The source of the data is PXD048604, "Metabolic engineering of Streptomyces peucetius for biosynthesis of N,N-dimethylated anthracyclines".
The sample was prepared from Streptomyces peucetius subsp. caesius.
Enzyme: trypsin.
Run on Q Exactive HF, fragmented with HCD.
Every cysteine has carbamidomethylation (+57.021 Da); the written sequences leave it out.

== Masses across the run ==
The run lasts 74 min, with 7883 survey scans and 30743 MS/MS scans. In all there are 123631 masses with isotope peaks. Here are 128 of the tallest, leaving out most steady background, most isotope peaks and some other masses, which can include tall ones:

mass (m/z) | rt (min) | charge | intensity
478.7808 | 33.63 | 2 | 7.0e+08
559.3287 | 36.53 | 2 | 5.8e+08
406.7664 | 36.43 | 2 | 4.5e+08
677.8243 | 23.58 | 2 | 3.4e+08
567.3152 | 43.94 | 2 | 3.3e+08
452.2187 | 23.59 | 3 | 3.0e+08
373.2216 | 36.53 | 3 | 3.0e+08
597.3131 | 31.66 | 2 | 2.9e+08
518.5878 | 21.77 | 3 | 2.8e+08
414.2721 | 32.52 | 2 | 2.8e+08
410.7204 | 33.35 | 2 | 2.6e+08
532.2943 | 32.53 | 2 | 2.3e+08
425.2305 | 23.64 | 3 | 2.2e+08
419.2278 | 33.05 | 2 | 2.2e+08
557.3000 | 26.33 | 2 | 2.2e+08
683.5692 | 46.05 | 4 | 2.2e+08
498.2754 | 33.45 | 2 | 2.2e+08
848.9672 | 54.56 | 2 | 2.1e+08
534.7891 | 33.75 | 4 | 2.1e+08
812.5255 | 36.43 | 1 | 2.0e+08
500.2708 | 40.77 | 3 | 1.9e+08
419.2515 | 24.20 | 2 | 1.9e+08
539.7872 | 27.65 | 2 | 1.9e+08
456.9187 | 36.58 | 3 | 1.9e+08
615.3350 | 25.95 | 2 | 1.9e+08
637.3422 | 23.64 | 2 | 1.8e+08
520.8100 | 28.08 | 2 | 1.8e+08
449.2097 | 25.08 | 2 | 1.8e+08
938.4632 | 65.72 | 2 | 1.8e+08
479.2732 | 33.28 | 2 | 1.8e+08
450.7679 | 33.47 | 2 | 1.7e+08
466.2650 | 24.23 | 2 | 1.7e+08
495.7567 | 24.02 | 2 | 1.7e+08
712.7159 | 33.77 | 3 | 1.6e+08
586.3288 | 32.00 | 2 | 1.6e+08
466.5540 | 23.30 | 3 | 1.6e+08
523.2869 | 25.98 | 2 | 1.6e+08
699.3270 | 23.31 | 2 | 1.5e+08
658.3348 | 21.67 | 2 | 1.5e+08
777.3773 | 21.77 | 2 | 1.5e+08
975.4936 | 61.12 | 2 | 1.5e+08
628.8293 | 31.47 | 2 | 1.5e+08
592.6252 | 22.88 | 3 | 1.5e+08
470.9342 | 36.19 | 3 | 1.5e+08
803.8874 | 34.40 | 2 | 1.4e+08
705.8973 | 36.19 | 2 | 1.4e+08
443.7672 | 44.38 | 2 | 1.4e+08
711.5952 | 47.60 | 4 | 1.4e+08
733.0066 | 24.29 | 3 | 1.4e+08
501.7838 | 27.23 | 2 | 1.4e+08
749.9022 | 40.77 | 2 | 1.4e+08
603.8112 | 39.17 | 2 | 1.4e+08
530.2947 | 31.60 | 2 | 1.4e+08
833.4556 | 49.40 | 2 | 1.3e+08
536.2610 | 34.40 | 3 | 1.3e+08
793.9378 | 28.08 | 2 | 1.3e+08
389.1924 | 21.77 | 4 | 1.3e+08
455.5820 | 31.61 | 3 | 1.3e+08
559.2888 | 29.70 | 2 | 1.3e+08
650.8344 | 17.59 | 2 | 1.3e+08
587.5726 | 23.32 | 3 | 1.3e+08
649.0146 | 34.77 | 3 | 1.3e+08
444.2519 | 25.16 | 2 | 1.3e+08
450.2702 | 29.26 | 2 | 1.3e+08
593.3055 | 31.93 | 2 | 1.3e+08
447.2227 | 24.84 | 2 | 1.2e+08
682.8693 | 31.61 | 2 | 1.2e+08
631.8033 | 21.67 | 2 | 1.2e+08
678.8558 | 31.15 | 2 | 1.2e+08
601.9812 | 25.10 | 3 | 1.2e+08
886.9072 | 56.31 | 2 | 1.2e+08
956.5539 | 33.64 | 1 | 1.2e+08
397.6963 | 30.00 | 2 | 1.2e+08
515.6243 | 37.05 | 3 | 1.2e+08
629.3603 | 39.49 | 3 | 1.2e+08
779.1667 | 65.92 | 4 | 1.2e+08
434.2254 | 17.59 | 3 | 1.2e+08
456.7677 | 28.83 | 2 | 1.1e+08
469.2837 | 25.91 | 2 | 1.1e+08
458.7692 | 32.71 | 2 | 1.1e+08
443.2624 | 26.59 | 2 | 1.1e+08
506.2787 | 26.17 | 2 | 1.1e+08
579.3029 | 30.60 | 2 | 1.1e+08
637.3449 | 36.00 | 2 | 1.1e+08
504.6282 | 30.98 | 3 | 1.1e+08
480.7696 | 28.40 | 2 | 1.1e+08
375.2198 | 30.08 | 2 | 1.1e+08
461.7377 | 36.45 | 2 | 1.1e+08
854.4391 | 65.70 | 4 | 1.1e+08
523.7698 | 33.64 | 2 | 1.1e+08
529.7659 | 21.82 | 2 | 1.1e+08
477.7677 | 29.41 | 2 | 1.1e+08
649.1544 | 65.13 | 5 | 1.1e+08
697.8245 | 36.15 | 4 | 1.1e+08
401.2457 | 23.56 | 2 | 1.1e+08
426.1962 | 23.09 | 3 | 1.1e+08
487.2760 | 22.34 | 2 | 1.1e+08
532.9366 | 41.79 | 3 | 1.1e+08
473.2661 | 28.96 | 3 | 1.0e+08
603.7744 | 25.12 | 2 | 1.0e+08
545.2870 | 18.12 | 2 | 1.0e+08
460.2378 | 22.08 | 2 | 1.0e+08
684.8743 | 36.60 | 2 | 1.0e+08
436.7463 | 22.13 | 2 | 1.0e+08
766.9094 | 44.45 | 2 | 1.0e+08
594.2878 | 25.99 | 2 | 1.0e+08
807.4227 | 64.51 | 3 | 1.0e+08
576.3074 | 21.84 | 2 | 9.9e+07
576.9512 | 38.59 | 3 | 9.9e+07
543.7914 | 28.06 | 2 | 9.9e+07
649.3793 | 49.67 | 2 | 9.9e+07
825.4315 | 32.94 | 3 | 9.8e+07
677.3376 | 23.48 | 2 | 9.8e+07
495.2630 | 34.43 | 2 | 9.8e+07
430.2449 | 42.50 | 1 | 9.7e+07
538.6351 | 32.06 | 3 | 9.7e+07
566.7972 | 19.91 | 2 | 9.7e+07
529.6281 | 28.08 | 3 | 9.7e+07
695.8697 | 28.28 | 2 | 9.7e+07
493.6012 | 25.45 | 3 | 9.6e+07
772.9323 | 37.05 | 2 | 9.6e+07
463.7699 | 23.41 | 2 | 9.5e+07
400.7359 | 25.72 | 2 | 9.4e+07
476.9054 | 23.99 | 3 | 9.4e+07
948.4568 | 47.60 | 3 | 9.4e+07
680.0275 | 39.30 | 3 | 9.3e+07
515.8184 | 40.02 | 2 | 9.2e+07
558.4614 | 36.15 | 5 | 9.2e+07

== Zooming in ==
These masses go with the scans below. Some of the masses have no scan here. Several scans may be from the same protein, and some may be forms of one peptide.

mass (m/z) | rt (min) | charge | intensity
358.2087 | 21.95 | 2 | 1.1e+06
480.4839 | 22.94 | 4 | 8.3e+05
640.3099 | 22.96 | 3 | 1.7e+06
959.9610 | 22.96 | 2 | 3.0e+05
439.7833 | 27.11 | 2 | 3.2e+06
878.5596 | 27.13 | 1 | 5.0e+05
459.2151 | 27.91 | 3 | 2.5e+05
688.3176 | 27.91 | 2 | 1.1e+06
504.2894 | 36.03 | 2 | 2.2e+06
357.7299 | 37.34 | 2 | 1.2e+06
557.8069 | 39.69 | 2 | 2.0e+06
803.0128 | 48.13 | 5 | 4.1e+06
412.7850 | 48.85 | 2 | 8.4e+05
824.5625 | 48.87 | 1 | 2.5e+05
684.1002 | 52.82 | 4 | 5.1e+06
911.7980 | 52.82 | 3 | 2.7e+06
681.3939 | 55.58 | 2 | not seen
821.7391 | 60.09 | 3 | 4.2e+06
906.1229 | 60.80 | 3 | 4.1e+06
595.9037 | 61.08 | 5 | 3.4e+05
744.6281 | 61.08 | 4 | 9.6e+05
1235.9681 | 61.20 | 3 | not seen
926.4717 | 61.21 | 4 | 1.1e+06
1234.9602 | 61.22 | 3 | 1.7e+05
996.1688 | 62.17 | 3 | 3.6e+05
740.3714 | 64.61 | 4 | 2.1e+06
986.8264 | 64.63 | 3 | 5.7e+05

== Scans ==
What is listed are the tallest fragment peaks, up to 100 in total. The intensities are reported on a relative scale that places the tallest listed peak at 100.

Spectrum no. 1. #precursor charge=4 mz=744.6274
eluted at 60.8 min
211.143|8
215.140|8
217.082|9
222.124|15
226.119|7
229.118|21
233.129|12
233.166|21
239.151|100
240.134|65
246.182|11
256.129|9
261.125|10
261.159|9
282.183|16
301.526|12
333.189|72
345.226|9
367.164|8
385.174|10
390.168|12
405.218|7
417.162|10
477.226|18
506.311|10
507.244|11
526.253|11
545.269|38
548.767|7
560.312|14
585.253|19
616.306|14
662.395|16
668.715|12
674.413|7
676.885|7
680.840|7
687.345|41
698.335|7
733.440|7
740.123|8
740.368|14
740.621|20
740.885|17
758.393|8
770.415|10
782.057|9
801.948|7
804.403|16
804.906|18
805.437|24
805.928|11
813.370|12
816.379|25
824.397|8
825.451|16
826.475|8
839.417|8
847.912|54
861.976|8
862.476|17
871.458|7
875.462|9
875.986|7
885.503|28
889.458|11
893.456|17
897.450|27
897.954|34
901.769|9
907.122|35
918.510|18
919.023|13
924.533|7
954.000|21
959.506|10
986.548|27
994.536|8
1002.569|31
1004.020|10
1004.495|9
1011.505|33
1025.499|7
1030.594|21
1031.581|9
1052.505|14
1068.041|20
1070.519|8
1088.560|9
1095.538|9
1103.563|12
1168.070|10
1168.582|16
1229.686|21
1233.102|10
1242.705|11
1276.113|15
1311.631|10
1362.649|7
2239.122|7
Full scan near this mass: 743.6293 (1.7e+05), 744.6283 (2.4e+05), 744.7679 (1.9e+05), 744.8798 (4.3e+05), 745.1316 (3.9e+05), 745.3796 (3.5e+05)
Interpretation: QKPASEEAIDLVSGALRDAAHEAAPDGTR - 99%
Peak identities: int(SE) 217.082, int(ID) 229.118, b2-H2O+ 239.151, b2-NH3+ 240.134, int(PAS) 256.129, y3+ 333.189, int(PASE) 385.174, int(ASEE) 417.162, y9++ 477.226, b10-H2O++ 526.253, y5+ 545.269, int(PASEEA) 585.253, y6+ 616.306, y7+ 687.345, prec-H2O++++ 740.123, y14++ 740.368, y16++ 804.403, y16++ isotope 804.906, b16++ 805.437, y8+ 816.379, y17-NH3++ 839.417, y17++ 847.912, y18++ 897.450, y18++ isotope 897.954, y27+++ 907.122, y19++ 954.000, y20++ 1011.505, b10-NH3+ 1052.505, y21++ 1068.041, y11+ 1095.538, y22++ 1103.563, y23++ 1168.070, y25++ 1276.113, y26++ 1311.631

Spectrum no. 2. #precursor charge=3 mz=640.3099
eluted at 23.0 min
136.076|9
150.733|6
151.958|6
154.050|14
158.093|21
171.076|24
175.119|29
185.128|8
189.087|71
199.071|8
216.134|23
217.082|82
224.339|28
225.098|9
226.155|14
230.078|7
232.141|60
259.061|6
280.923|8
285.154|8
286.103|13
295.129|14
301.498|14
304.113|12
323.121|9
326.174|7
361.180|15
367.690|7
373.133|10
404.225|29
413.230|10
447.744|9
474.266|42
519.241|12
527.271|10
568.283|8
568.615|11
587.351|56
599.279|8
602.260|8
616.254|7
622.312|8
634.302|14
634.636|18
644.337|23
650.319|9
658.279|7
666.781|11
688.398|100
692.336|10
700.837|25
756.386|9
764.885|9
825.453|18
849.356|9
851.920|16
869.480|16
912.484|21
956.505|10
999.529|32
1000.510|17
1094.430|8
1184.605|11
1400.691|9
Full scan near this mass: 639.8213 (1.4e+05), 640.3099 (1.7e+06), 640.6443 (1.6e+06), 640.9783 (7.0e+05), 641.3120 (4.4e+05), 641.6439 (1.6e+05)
Interpretation: SESSKTDNASSHTLLEGR - 99%
Peak identities: y1-NH3+ 158.093, y1+ 175.119, a2+ 189.087, b2-H2O+ 199.071, int(SK) 216.134, b2+ 217.082, int(SH) 225.098, int(DN) 230.078, y2+ 232.141, b3-H2O+ 286.103, b3+ 304.113, y3+ 361.180, b4-H2O+ 373.133, y7-H2O++ 404.225, y7++ 413.230, y8-H2O++ 447.744, y4+ 474.266, b5+ 519.241, y10-NH3++ 527.271, y16+++ 568.283, y16+++ isotope 568.615, y5+ 587.351, b12++ 616.254, prec-H2O+++ 634.302, prec-NH3+++ 634.636, y12++ 650.319, b13-NH3++ 658.279, b13++ 666.781, y6+ 688.398, y13-NH3++ 692.336, y13++ 700.837, y14-NH3++ 756.386, y14++ 764.885, y7+ 825.453, b8+ 849.356, y16++ 851.920, y8+ 912.484, y9+ 999.529, y11+ 1184.605, y13+ 1400.691

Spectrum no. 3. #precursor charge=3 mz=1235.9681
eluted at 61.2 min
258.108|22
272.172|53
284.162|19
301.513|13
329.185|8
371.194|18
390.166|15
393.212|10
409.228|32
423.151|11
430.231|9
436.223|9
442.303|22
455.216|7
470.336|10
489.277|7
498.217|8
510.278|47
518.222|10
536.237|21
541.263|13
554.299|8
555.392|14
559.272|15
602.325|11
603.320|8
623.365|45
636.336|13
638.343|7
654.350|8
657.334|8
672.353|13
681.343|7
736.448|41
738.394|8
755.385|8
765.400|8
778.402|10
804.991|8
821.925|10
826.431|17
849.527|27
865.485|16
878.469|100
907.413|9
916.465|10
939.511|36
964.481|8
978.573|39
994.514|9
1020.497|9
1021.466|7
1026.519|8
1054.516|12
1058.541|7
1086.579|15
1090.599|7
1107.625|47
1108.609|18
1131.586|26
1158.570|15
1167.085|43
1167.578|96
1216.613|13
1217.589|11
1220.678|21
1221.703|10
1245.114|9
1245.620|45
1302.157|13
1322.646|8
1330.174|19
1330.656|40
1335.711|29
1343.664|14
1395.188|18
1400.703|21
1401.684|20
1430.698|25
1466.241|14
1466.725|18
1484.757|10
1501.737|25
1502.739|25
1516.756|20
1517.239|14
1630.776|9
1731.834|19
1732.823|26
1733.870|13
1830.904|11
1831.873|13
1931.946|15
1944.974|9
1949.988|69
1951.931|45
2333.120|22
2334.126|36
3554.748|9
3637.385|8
Interpretation: TSLQELTAAEGLGVPEYLVTETGPDHEKTFTAAAR at M+3 - 90%
Peak identities: int(AEG) 258.108, b3-H2O+ 284.162, int(LQE) 371.194, int(PEY) 390.166, b4+ 430.231, y5+ 489.277, b5-H2O+ 541.263, b5+ 559.272, y6+ 636.336, b6-H2O+ 654.350, b6+ 672.353, b7-H2O+ 755.385, b8-H2O+ 826.431, y8+ 865.485, y9+ 994.514, b10-H2O+ 1026.519, y10+ 1131.586, y21-NH3++ 1158.570, y21++ 1167.085, y21++ isotope 1167.578, y22++ 1216.613, y23++ 1245.114, y23++ isotope 1245.620, y25++ 1330.174, y12+ 1343.664, y13+ 1400.703, y14+ 1501.737, y14+ isotope 1502.739, y15+ 1630.776, y16+ 1731.834, y17+ 1830.904, y21+ 2333.120, y21+ isotope 2334.126

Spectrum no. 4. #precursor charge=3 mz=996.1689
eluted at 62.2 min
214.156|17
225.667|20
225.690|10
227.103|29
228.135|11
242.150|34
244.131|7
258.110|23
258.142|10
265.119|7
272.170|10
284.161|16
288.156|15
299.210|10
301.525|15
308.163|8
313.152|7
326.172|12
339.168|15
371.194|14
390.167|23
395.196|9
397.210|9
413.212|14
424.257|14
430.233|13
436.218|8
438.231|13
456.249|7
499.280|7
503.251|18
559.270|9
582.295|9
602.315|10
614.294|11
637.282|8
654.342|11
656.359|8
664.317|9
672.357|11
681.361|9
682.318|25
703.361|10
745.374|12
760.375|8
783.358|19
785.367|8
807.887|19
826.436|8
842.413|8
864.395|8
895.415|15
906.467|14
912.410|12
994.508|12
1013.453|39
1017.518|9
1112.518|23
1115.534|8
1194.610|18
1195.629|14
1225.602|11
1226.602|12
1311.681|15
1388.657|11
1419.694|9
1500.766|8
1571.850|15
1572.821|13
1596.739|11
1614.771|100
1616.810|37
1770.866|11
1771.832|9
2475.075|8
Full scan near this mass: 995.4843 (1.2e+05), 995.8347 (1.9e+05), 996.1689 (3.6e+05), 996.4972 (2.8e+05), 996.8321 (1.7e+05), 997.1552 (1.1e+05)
Interpretation: TSLQELTAAEGLGVPEYLVTETGPDHEK at M+2 - 99%
Peak identities: int(GLG) 228.135, int(TAA) 244.131, int(AEG) 258.110, y2-H2O+ 258.142, b3-H2O+ 284.161, int(VPE-H2O) 308.163, y5++ 313.152, int(VPE) 326.172, int(LQE) 371.194, int(PEY) 390.167, y3-H2O+ 395.196, y3+ 413.212, b4+ 430.233, int(PEYL) 503.251, b5+ 559.270, b6-H2O+ 654.342, y6-H2O+ 664.317, b6+ 672.357, y6+ 682.318, y7+ 783.358, y14++ 807.887, b8-H2O+ 826.436, y8+ 912.410, y9+ 1013.453, y10+ 1112.518, y11+ 1225.602, y11+ isotope 1226.602, y12+ 1388.657, b27++ 1419.694, y14-H2O+ 1596.739, y14+ 1614.771, y16+ 1770.866

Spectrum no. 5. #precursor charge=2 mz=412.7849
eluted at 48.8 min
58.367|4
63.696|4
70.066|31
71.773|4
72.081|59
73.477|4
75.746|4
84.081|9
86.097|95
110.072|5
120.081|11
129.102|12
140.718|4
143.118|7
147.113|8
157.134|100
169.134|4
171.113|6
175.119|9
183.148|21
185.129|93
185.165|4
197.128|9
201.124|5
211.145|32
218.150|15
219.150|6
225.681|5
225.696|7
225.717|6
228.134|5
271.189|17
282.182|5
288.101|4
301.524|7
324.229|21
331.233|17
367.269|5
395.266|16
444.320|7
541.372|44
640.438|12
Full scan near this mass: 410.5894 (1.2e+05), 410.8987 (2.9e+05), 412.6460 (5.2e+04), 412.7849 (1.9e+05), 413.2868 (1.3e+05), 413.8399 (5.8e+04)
Interpretation: ALVPLLAK - 95%
Peak identities: imm. P 70.066, imm. V 72.081, imm. K-NH3 84.081, imm. L/I 86.097, y1-H2O+ 129.102, y1+ 147.113, a2+ 157.134, int(VP-CO) 169.134, int(PL-CO) 183.148, b2+ 185.129, int(VP) 197.128, y2-NH3+ 201.124, int(PL) 211.145, y2+ 218.150, y5++ 271.189, int(PLL) 324.229, y3+ 331.233, int(PLLA) 395.266, y4+ 444.320, y5+ 541.372, y6+ 640.438

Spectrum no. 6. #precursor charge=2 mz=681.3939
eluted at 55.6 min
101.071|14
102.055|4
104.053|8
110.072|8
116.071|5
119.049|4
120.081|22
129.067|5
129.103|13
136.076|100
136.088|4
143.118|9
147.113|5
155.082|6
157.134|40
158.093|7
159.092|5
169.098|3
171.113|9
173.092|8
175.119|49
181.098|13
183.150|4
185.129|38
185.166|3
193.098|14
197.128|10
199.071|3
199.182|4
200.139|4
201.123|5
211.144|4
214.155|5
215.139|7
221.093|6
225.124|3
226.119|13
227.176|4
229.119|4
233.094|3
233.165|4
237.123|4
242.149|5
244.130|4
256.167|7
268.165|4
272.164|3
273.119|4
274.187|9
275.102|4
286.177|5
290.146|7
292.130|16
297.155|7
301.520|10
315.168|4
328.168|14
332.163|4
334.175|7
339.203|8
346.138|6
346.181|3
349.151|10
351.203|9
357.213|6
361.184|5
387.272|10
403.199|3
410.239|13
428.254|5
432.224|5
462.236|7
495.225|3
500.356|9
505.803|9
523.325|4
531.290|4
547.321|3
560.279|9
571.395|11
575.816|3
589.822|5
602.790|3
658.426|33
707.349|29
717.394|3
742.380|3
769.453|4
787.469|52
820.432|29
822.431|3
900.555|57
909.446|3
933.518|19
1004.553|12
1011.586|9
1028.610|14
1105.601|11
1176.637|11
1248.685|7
Interpretation: LGYQLESALLVR - 99%
Peak identities: imm. Q 101.071, imm. E 102.055, imm. Y 136.076, a2+ 143.118, y1-NH3+ 158.093, b2+ 171.113, y1+ 175.119, int(SAL) 272.164, y2+ 274.187, b3+ 334.175, int(GYQ) 349.151, y3+ 387.272, b4+ 462.236, y4+ 500.356, y9-H2O++ 505.803, y5+ 571.395, y6+ 658.426, y7-H2O+ 769.453, y7+ 787.469, y8+ 900.555, y9-NH3+ 1011.586, y9+ 1028.610, y11+ 1248.685

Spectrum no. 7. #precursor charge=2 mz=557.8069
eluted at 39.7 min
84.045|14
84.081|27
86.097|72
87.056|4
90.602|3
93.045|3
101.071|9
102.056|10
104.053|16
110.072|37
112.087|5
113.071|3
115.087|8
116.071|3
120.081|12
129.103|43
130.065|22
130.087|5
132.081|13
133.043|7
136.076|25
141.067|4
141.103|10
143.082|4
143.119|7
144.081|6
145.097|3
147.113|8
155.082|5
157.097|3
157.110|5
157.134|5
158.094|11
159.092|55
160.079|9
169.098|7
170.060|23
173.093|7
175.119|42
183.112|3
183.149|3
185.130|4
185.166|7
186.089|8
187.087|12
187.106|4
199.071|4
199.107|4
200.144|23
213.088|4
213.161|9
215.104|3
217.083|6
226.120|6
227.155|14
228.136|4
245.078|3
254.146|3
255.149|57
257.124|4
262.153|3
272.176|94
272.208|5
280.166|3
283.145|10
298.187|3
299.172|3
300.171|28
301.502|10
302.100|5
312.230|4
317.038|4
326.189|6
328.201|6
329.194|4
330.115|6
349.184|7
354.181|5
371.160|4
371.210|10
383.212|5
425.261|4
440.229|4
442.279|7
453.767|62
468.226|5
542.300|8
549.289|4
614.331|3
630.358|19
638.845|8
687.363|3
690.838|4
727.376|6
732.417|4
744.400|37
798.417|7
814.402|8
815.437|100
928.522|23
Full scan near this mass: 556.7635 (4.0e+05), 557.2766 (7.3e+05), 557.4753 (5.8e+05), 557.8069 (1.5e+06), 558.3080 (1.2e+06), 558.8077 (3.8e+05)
Interpretation: WLANAPLSSR - 99%
Peak identities: imm. L/I 86.097, imm. N 87.056, imm. R-NH3 112.087, int(AP-CO) 141.103, y1-H2O+ 157.110, int(LA-CO) 157.134, y1-NH3+ 158.094, imm. W 159.092, int(AP) 169.098, y1+ 175.119, int(LA) 185.130, int(AN) 186.089, int(ANA) 257.124, y2+ 262.153, a2+ 272.176, y5++ 280.166, int(LAN) 299.172, b2+ 300.171, y3+ 349.184, int(ANAP) 354.181, b3+ 371.210, b4-NH3+ 468.226, y5-NH3+ 542.300, prec-NH3++ 549.289, y6+ 630.358, y7-NH3+ 727.376, y7+ 744.400, y8-NH3+ 798.417, y8+ 815.437, y9+ 928.522

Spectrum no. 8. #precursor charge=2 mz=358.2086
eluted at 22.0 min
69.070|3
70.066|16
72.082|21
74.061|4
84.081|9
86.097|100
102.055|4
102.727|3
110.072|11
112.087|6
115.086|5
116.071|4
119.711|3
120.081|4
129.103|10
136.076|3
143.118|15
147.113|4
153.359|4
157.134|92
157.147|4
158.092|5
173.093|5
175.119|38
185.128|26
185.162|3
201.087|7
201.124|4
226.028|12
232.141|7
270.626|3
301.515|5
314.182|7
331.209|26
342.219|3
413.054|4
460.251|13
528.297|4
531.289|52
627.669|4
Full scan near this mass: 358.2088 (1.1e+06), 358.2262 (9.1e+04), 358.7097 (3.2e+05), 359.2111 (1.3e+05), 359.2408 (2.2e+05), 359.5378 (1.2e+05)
Interpretation: ALAEVGR - 85%
Peak identities: imm. V 72.082, imm. L/I 86.097, imm. E 102.055, imm. R-NH3 112.087, a2+ 157.134, y1-NH3+ 158.092, int(AE-CO) 173.093, y1+ 175.119, b2+ 185.128, int(AE) 201.087, y2+ 232.141, y3-NH3+ 314.182, y3+ 331.209, y4+ 460.251, y5+ 531.289

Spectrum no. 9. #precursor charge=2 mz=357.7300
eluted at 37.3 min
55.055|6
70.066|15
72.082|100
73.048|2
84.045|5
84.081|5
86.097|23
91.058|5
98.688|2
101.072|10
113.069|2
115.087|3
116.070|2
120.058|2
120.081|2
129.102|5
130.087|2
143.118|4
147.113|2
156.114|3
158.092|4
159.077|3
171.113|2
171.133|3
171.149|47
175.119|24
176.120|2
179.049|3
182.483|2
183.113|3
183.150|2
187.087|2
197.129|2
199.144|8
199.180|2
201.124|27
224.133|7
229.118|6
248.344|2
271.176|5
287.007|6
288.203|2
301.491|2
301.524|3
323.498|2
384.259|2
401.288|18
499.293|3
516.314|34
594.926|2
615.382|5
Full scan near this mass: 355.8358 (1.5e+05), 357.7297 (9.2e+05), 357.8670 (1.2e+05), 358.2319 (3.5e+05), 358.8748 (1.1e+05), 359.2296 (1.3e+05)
Interpretation: VVLNAAK - 75%
Peak identities: imm. V 72.082, imm. K-NH3 84.081, imm. L/I 86.097, y1-H2O+ 129.102, y1-NH3+ 130.087, y1+ 147.113, a2+ 171.149, b2+ 199.144, y2-NH3+ 201.124, y3-H2O+ 271.176, y5-NH3+ 499.293, y5+ 516.314, y6+ 615.382

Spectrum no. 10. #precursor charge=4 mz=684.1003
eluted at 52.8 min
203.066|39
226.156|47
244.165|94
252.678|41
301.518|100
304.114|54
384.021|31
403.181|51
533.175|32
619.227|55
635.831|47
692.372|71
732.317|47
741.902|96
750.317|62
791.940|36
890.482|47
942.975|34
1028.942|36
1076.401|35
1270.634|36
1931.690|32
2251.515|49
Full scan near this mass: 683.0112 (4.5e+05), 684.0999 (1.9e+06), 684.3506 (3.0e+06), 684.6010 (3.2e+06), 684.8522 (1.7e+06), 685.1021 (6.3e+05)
Interpretation: QFCGGSLVSDTVVLTAAHCVTGTKPK - 60%
Peak identities: int(SD) 203.066, y2-H2O+ 226.156, y2+ 244.165, int(SDT) 304.114, int(VSDT) 403.181, b5-NH3+ 533.175, b6-H2O+ 619.227, y12++ 635.831, y13++ 692.372, b7-H2O+ 732.317, y14++ 741.902, b7+ 750.317, y8+ 890.482, y12+ 1270.634

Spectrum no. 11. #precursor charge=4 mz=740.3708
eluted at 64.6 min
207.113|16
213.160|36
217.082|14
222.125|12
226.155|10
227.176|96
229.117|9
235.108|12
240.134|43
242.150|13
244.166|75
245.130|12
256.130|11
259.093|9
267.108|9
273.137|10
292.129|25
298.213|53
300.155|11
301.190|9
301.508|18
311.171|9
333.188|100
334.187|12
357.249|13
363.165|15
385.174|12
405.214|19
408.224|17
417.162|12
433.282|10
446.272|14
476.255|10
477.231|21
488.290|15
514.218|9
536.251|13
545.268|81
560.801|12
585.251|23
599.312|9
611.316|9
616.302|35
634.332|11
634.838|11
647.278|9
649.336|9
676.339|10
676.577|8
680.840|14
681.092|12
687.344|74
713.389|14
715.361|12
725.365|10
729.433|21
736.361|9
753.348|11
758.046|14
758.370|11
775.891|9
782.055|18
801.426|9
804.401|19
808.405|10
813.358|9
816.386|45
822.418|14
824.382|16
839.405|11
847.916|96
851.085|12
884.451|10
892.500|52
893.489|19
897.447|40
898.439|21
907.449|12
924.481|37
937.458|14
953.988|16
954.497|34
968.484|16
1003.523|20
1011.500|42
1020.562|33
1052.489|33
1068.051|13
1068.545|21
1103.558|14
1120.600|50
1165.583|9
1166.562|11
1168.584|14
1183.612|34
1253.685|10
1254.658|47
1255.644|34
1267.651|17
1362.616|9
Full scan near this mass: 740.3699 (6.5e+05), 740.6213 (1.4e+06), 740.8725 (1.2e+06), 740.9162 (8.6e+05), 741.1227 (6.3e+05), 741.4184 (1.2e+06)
Relative to scan 1, this peptide measures about 17.03 Da lighter. Shared peaks include scan 1's y9++, y16++, y17++, y18++, y19++, y20++, y21++ and y22++.
Interpretation: (pyro)-QKPASEEAIDLVSGALRDAAHEAAPDGTR - 99%
Peak identities: b2-H2O+ 222.125, b2+ 240.134, int(GAL) 242.150, int(PAS) 256.130, y5++ 273.137, int(AID) 300.155, y3+ 333.188, int(PASE) 385.174, b4+ 408.224, int(ASEE) 417.162, y9++ 477.231, int(PASEE) 514.218, y5+ 545.268, int(PASEEA) 585.251, y6+ 616.302, b13++ 676.339, y7+ 687.344, b7+ 753.348, b22+++ 758.046, y15++ 775.891, y16++ 804.401, y8+ 816.386, b8+ 824.382, y17-NH3++ 839.405, y17++ 847.916, y25+++ 851.085, y18++ 897.447, b9+ 937.458, y19++ 953.988, y19++ isotope 954.497, b20++ 1003.523, y20++ 1011.500, b10+ 1052.489, y21++ 1068.051, y21++ isotope 1068.545, y22++ 1103.558, b11+ 1165.583

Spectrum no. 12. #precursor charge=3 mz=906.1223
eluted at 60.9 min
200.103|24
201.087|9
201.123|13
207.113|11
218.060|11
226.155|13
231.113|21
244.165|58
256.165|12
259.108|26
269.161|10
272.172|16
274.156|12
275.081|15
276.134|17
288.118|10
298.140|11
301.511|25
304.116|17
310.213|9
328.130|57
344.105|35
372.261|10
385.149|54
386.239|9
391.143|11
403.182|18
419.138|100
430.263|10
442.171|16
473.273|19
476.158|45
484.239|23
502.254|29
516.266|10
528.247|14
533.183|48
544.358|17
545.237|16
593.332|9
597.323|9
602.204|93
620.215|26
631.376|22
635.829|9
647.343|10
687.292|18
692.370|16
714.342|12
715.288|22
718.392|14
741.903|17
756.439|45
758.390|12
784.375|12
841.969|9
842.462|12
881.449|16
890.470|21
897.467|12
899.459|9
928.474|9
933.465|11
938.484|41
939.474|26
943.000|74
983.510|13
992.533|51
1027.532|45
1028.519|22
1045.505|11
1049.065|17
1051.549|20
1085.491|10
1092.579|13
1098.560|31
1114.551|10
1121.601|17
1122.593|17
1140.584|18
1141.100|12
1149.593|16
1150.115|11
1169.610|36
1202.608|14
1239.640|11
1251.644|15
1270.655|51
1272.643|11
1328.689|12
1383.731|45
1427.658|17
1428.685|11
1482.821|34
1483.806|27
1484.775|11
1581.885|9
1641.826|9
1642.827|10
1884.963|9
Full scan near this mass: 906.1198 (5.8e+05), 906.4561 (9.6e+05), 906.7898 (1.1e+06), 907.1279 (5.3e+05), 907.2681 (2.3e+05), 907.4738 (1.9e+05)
Interpretation: (pyro)-QFCGGSLVSDTVVLTAAHCVTGTKPK - 99%
Peak identities: int(SL) 201.123, int(CG) 218.060, y2-H2O+ 226.155, a2+ 231.113, y2+ 244.165, b2+ 259.108, int(CGG) 275.081, int(SDT) 304.116, y3+ 372.261, a3+ 391.143, int(VSDT) 403.182, b3+ 419.138, b4+ 476.158, b5+ 533.183, b6-H2O+ 602.204, b6+ 620.215, y6+ 631.376, y12++ 635.829, y13++ 692.370, b7-H2O+ 715.288, y14++ 741.903, y16++ 841.969, y8+ 890.470, y18++ 943.000, y19-H2O++ 983.510, y19++ 992.533, y9+ 1027.532, y20++ 1049.065, b21-NH3++ 1085.491, y21++ 1092.579, y10+ 1098.560, y23-H2O++ 1140.584, y23-NH3++ 1141.100, y23++ 1149.593, y11+ 1169.610, y12+ 1270.655, y13+ 1383.731, b14-H2O+ 1428.685, y14+ 1482.821, y15+ 1581.885, y18+ 1884.963

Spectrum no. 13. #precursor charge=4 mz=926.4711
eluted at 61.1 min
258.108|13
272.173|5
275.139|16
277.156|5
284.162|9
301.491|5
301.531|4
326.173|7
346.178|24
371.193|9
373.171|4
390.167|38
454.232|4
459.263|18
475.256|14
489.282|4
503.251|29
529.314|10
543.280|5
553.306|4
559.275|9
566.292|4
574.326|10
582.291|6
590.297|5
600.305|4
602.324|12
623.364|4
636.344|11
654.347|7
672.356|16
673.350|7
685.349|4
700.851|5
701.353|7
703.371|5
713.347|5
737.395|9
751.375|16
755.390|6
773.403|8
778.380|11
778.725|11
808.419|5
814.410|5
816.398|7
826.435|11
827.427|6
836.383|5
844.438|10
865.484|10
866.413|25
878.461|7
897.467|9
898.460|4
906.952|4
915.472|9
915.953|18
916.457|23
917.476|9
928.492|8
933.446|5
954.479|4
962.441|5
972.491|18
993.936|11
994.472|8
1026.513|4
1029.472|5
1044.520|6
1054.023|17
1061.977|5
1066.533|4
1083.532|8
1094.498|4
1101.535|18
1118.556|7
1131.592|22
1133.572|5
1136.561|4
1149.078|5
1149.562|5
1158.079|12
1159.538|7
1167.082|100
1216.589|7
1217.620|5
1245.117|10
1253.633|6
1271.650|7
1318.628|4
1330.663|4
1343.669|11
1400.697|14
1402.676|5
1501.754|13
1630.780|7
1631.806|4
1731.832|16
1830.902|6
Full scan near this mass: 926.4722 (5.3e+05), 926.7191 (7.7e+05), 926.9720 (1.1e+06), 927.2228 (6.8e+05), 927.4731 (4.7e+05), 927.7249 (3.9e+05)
Interpretation: TSLQELTAAEGLGVPEYLVTETGPDHEKTFTAAAR - 99%
Peak identities: int(QE) 258.108, int(YL) 277.156, b3-H2O+ 284.162, int(VPE) 326.173, int(LQE) 371.193, int(TAAE) 373.171, int(PEY) 390.167, y5+ 489.282, int(PEYL) 503.251, b5+ 559.275, y10++ 566.292, y6+ 636.344, b6-H2O+ 654.347, b6+ 672.356, y13++ 700.851, y13++ isotope 701.353, y7+ 737.395, y14++ 751.375, b7-H2O+ 755.390, b7+ 773.403, y21+++ 778.380, b8-H2O+ 826.435, b8-NH3+ 827.427, b8+ 844.438, y8+ 865.484, y16++ 866.413, b9-H2O+ 897.467, b9-NH3+ 898.460, y17-H2O++ 906.952, b9+ 915.472, y17++ 915.953, y17++ isotope 916.457, y18++ 972.491, b10-H2O+ 1026.513, b10+ 1044.520, y19++ 1054.023, b11-H2O+ 1083.532, b11+ 1101.535, y20++ 1118.556, y10+ 1131.592, y21-H2O++ 1158.079, y21++ 1167.082, y22++ 1216.589, y23++ 1245.117, b13-H2O+ 1253.633, b13+ 1271.650, y12+ 1343.669, y13+ 1400.697, y14+ 1501.754, y15+ 1630.780, y16+ 1731.832, y17+ 1830.902

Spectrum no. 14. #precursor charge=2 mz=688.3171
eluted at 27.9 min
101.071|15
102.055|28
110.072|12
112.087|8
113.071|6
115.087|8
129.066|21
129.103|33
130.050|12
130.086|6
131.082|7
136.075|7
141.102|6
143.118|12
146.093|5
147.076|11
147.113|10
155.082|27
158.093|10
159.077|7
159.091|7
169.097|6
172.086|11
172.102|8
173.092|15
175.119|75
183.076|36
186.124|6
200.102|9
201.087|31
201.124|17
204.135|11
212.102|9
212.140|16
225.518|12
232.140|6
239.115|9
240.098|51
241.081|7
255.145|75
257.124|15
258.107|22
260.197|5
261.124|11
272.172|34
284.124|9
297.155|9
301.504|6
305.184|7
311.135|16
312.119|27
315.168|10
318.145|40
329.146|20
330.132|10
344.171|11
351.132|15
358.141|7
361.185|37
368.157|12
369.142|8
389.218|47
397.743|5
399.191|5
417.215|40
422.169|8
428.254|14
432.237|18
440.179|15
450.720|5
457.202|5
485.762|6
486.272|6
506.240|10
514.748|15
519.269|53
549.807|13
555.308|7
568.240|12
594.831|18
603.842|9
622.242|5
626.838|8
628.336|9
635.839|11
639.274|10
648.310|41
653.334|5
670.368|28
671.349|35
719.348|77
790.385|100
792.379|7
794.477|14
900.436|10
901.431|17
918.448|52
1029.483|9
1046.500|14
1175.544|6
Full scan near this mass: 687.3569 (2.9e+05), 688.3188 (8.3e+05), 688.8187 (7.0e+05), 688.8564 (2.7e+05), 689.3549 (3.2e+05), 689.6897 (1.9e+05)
Interpretation: EAEQQAAESAWR - 99%
Peak identities: imm. Q 101.071, a1+ 102.055, imm. R-NH3 112.087, y1-NH3+ 158.093, imm. W 159.091, a2+ 173.092, y1+ 175.119, b2-H2O+ 183.076, b2+ 201.087, int(AEQ-H2O) 311.135, b3-H2O+ 312.119, int(AEQ) 329.146, b3+ 330.132, y2-NH3+ 344.171, y3+ 432.237, b4-H2O+ 440.179, y8-H2O++ 450.720, int(AEQQ) 457.202, y9-H2O++ 514.748, y4+ 519.269, b5-H2O+ 568.240, b6-H2O+ 639.274, y5+ 648.310, y6+ 719.348, y7+ 790.385, y8-H2O+ 900.436, y8+ 918.448, y9-NH3+ 1029.483, y9+ 1046.500, y10+ 1175.544

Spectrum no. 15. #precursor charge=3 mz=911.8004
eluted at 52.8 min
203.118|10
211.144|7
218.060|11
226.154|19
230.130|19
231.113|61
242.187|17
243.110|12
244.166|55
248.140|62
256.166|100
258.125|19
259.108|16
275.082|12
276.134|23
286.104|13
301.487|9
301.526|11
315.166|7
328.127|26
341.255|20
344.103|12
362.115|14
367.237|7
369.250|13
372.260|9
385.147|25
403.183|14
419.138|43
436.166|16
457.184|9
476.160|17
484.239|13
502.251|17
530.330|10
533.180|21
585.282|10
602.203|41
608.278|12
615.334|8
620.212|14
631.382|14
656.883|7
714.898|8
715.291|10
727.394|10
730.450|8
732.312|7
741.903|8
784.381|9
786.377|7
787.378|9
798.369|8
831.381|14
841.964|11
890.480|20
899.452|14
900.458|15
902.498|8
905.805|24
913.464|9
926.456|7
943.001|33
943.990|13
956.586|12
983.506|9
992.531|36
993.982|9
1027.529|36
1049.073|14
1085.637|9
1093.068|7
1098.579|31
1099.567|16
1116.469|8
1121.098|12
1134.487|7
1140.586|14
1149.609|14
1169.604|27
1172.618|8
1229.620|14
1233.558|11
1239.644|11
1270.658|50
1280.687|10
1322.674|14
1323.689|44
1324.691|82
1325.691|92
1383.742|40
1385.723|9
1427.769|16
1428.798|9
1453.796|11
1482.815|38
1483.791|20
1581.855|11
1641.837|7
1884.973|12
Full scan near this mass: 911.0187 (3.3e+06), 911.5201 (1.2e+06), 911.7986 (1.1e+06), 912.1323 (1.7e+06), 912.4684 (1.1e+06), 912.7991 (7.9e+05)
Compared with scan 12, the neutral mass is about 17.03 Da heavier. Recurring here: scan 12's y14++, y15+, y16++, y18+, y18++, y19++, y20++ and y23++. Shifted by that mass: scan 12's b2+ to 276.134, b3+ to 436.166.
Interpretation: QFCGGSLVSDTVVLTAAHCVTGTKPK - 99%
Peak identities: int(CG) 218.060, y2-H2O+ 226.154, y2+ 244.166, a2+ 248.140, b2-H2O+ 258.125, b2-NH3+ 259.108, int(CGG) 275.082, b2+ 276.134, int(GGSL) 315.166, int(CGGS) 362.115, y3+ 372.260, int(VSDT) 403.183, b3-NH3+ 419.138, b3+ 436.166, b4-NH3+ 476.160, y5+ 530.330, b5-NH3+ 533.180, b6-NH3+ 620.212, y6+ 631.382, y7+ 730.450, b7-H2O+ 732.312, y14++ 741.903, b8-H2O+ 831.381, y16++ 841.964, y8+ 890.480, prec-H2O+++ 905.805, b18-H2O++ 913.464, y18++ 943.001, y19-H2O++ 983.506, y19++ 992.531, y9+ 1027.529, y20++ 1049.073, y10+ 1098.579, y22++ 1121.098, b11-H2O+ 1134.487, y23-H2O++ 1140.586, y23++ 1149.609, y11+ 1169.604, y24++ 1229.620, b12-H2O+ 1233.558, y12+ 1270.658, y13+ 1383.742, y14+ 1482.815, y15+ 1581.855, y18+ 1884.973

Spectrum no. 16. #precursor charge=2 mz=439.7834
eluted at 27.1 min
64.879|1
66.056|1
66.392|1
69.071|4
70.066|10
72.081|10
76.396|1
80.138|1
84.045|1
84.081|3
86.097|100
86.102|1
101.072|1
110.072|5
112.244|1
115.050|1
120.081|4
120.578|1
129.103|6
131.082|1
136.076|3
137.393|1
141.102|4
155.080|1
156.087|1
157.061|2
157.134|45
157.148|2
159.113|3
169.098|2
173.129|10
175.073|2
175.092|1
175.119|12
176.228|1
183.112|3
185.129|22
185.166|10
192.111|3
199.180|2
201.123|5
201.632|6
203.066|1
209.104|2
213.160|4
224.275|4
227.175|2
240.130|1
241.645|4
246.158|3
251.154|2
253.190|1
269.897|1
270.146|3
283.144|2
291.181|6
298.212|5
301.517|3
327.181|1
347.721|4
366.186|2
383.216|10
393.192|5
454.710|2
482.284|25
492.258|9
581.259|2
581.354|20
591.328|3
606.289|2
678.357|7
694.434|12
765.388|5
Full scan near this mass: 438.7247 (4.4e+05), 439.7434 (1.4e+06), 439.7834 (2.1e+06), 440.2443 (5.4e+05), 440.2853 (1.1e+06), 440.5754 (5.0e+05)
Interpretation: AIIVVHAR - 99%
Peak identities: imm. V 72.081, imm. L/I 86.097, imm. H 110.072, a2+ 157.134, y1+ 175.119, b2+ 185.129, int(IV-CO) 185.166, int(II-CO) 199.180, int(HA) 209.104, int(IV) 213.160, int(II) 227.175, y4++ 241.645, y2+ 246.158, y5++ 291.181, b3+ 298.212, y6++ 347.721, y3-NH3+ 366.186, y3+ 383.216, y4+ 482.284, y5+ 581.354, y6+ 694.434
Apparently also in the isolation window: ISSVVMSR (2+, m/z 439.74): b2+ 201.123, y3+ 393.192, y4+ 492.258, y5+ 591.328, y6+ 678.357, y7+ 765.388

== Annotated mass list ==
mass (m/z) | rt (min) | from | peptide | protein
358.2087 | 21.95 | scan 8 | ALAEVGR | rnc
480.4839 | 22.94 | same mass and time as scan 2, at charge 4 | SESSKTDNASSHTLLEGR | rnc
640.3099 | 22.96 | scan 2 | SESSKTDNASSHTLLEGR | rnc
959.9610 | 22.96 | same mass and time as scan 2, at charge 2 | SESSKTDNASSHTLLEGR | rnc
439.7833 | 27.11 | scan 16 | AIIVVHAR | -
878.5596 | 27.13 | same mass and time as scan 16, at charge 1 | AIIVVHAR | -
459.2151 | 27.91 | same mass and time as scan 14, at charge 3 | EAEQQAAESAWR | rnc
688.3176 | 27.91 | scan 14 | EAEQQAAESAWR | rnc
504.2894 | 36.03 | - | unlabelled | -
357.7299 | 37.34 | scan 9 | VVLNAAK (uncertain) | -
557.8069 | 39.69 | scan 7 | WLANAPLSSR | -
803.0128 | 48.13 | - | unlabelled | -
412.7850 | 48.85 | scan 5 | ALVPLLAK | -
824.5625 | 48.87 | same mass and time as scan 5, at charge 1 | ALVPLLAK | -
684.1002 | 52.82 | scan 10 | QFCGGSLVSDTVVLTAAHCVTGTKPK (uncertain) | -
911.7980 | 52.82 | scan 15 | QFCGGSLVSDTVVLTAAHCVTGTKPK | -
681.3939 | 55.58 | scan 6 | LGYQLESALLVR | rnc
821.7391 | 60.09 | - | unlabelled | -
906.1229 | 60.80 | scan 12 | (pyro)-QFCGGSLVSDTVVLTAAHCVTGTKPK | -
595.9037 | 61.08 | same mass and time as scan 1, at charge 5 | QKPASEEAIDLVSGALRDAAHEAAPDGTR | -
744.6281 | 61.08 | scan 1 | QKPASEEAIDLVSGALRDAAHEAAPDGTR | -
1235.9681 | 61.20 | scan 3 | TSLQELTAAEGLGVPEYLVTETGPDHEKTFTAAAR at M+3 | rnc
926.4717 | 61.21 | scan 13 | TSLQELTAAEGLGVPEYLVTETGPDHEKTFTAAAR | rnc
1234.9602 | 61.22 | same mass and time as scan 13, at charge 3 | TSLQELTAAEGLGVPEYLVTETGPDHEKTFTAAAR | rnc
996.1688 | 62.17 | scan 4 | TSLQELTAAEGLGVPEYLVTETGPDHEK at M+2 | rnc
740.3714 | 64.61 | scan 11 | (pyro)-QKPASEEAIDLVSGALRDAAHEAAPDGTR | -
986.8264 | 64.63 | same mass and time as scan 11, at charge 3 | (pyro)-QKPASEEAIDLVSGALRDAAHEAAPDGTR | -

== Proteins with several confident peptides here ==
- Scans 2, 3, 4, 6, 8, 13 and 14: 6 peptides of Ribonuclease 3 (rnc, A0ABY6ID59). These scans cover residues 2-31, 91-97, 169-203 and 219-230 of its 273 residues.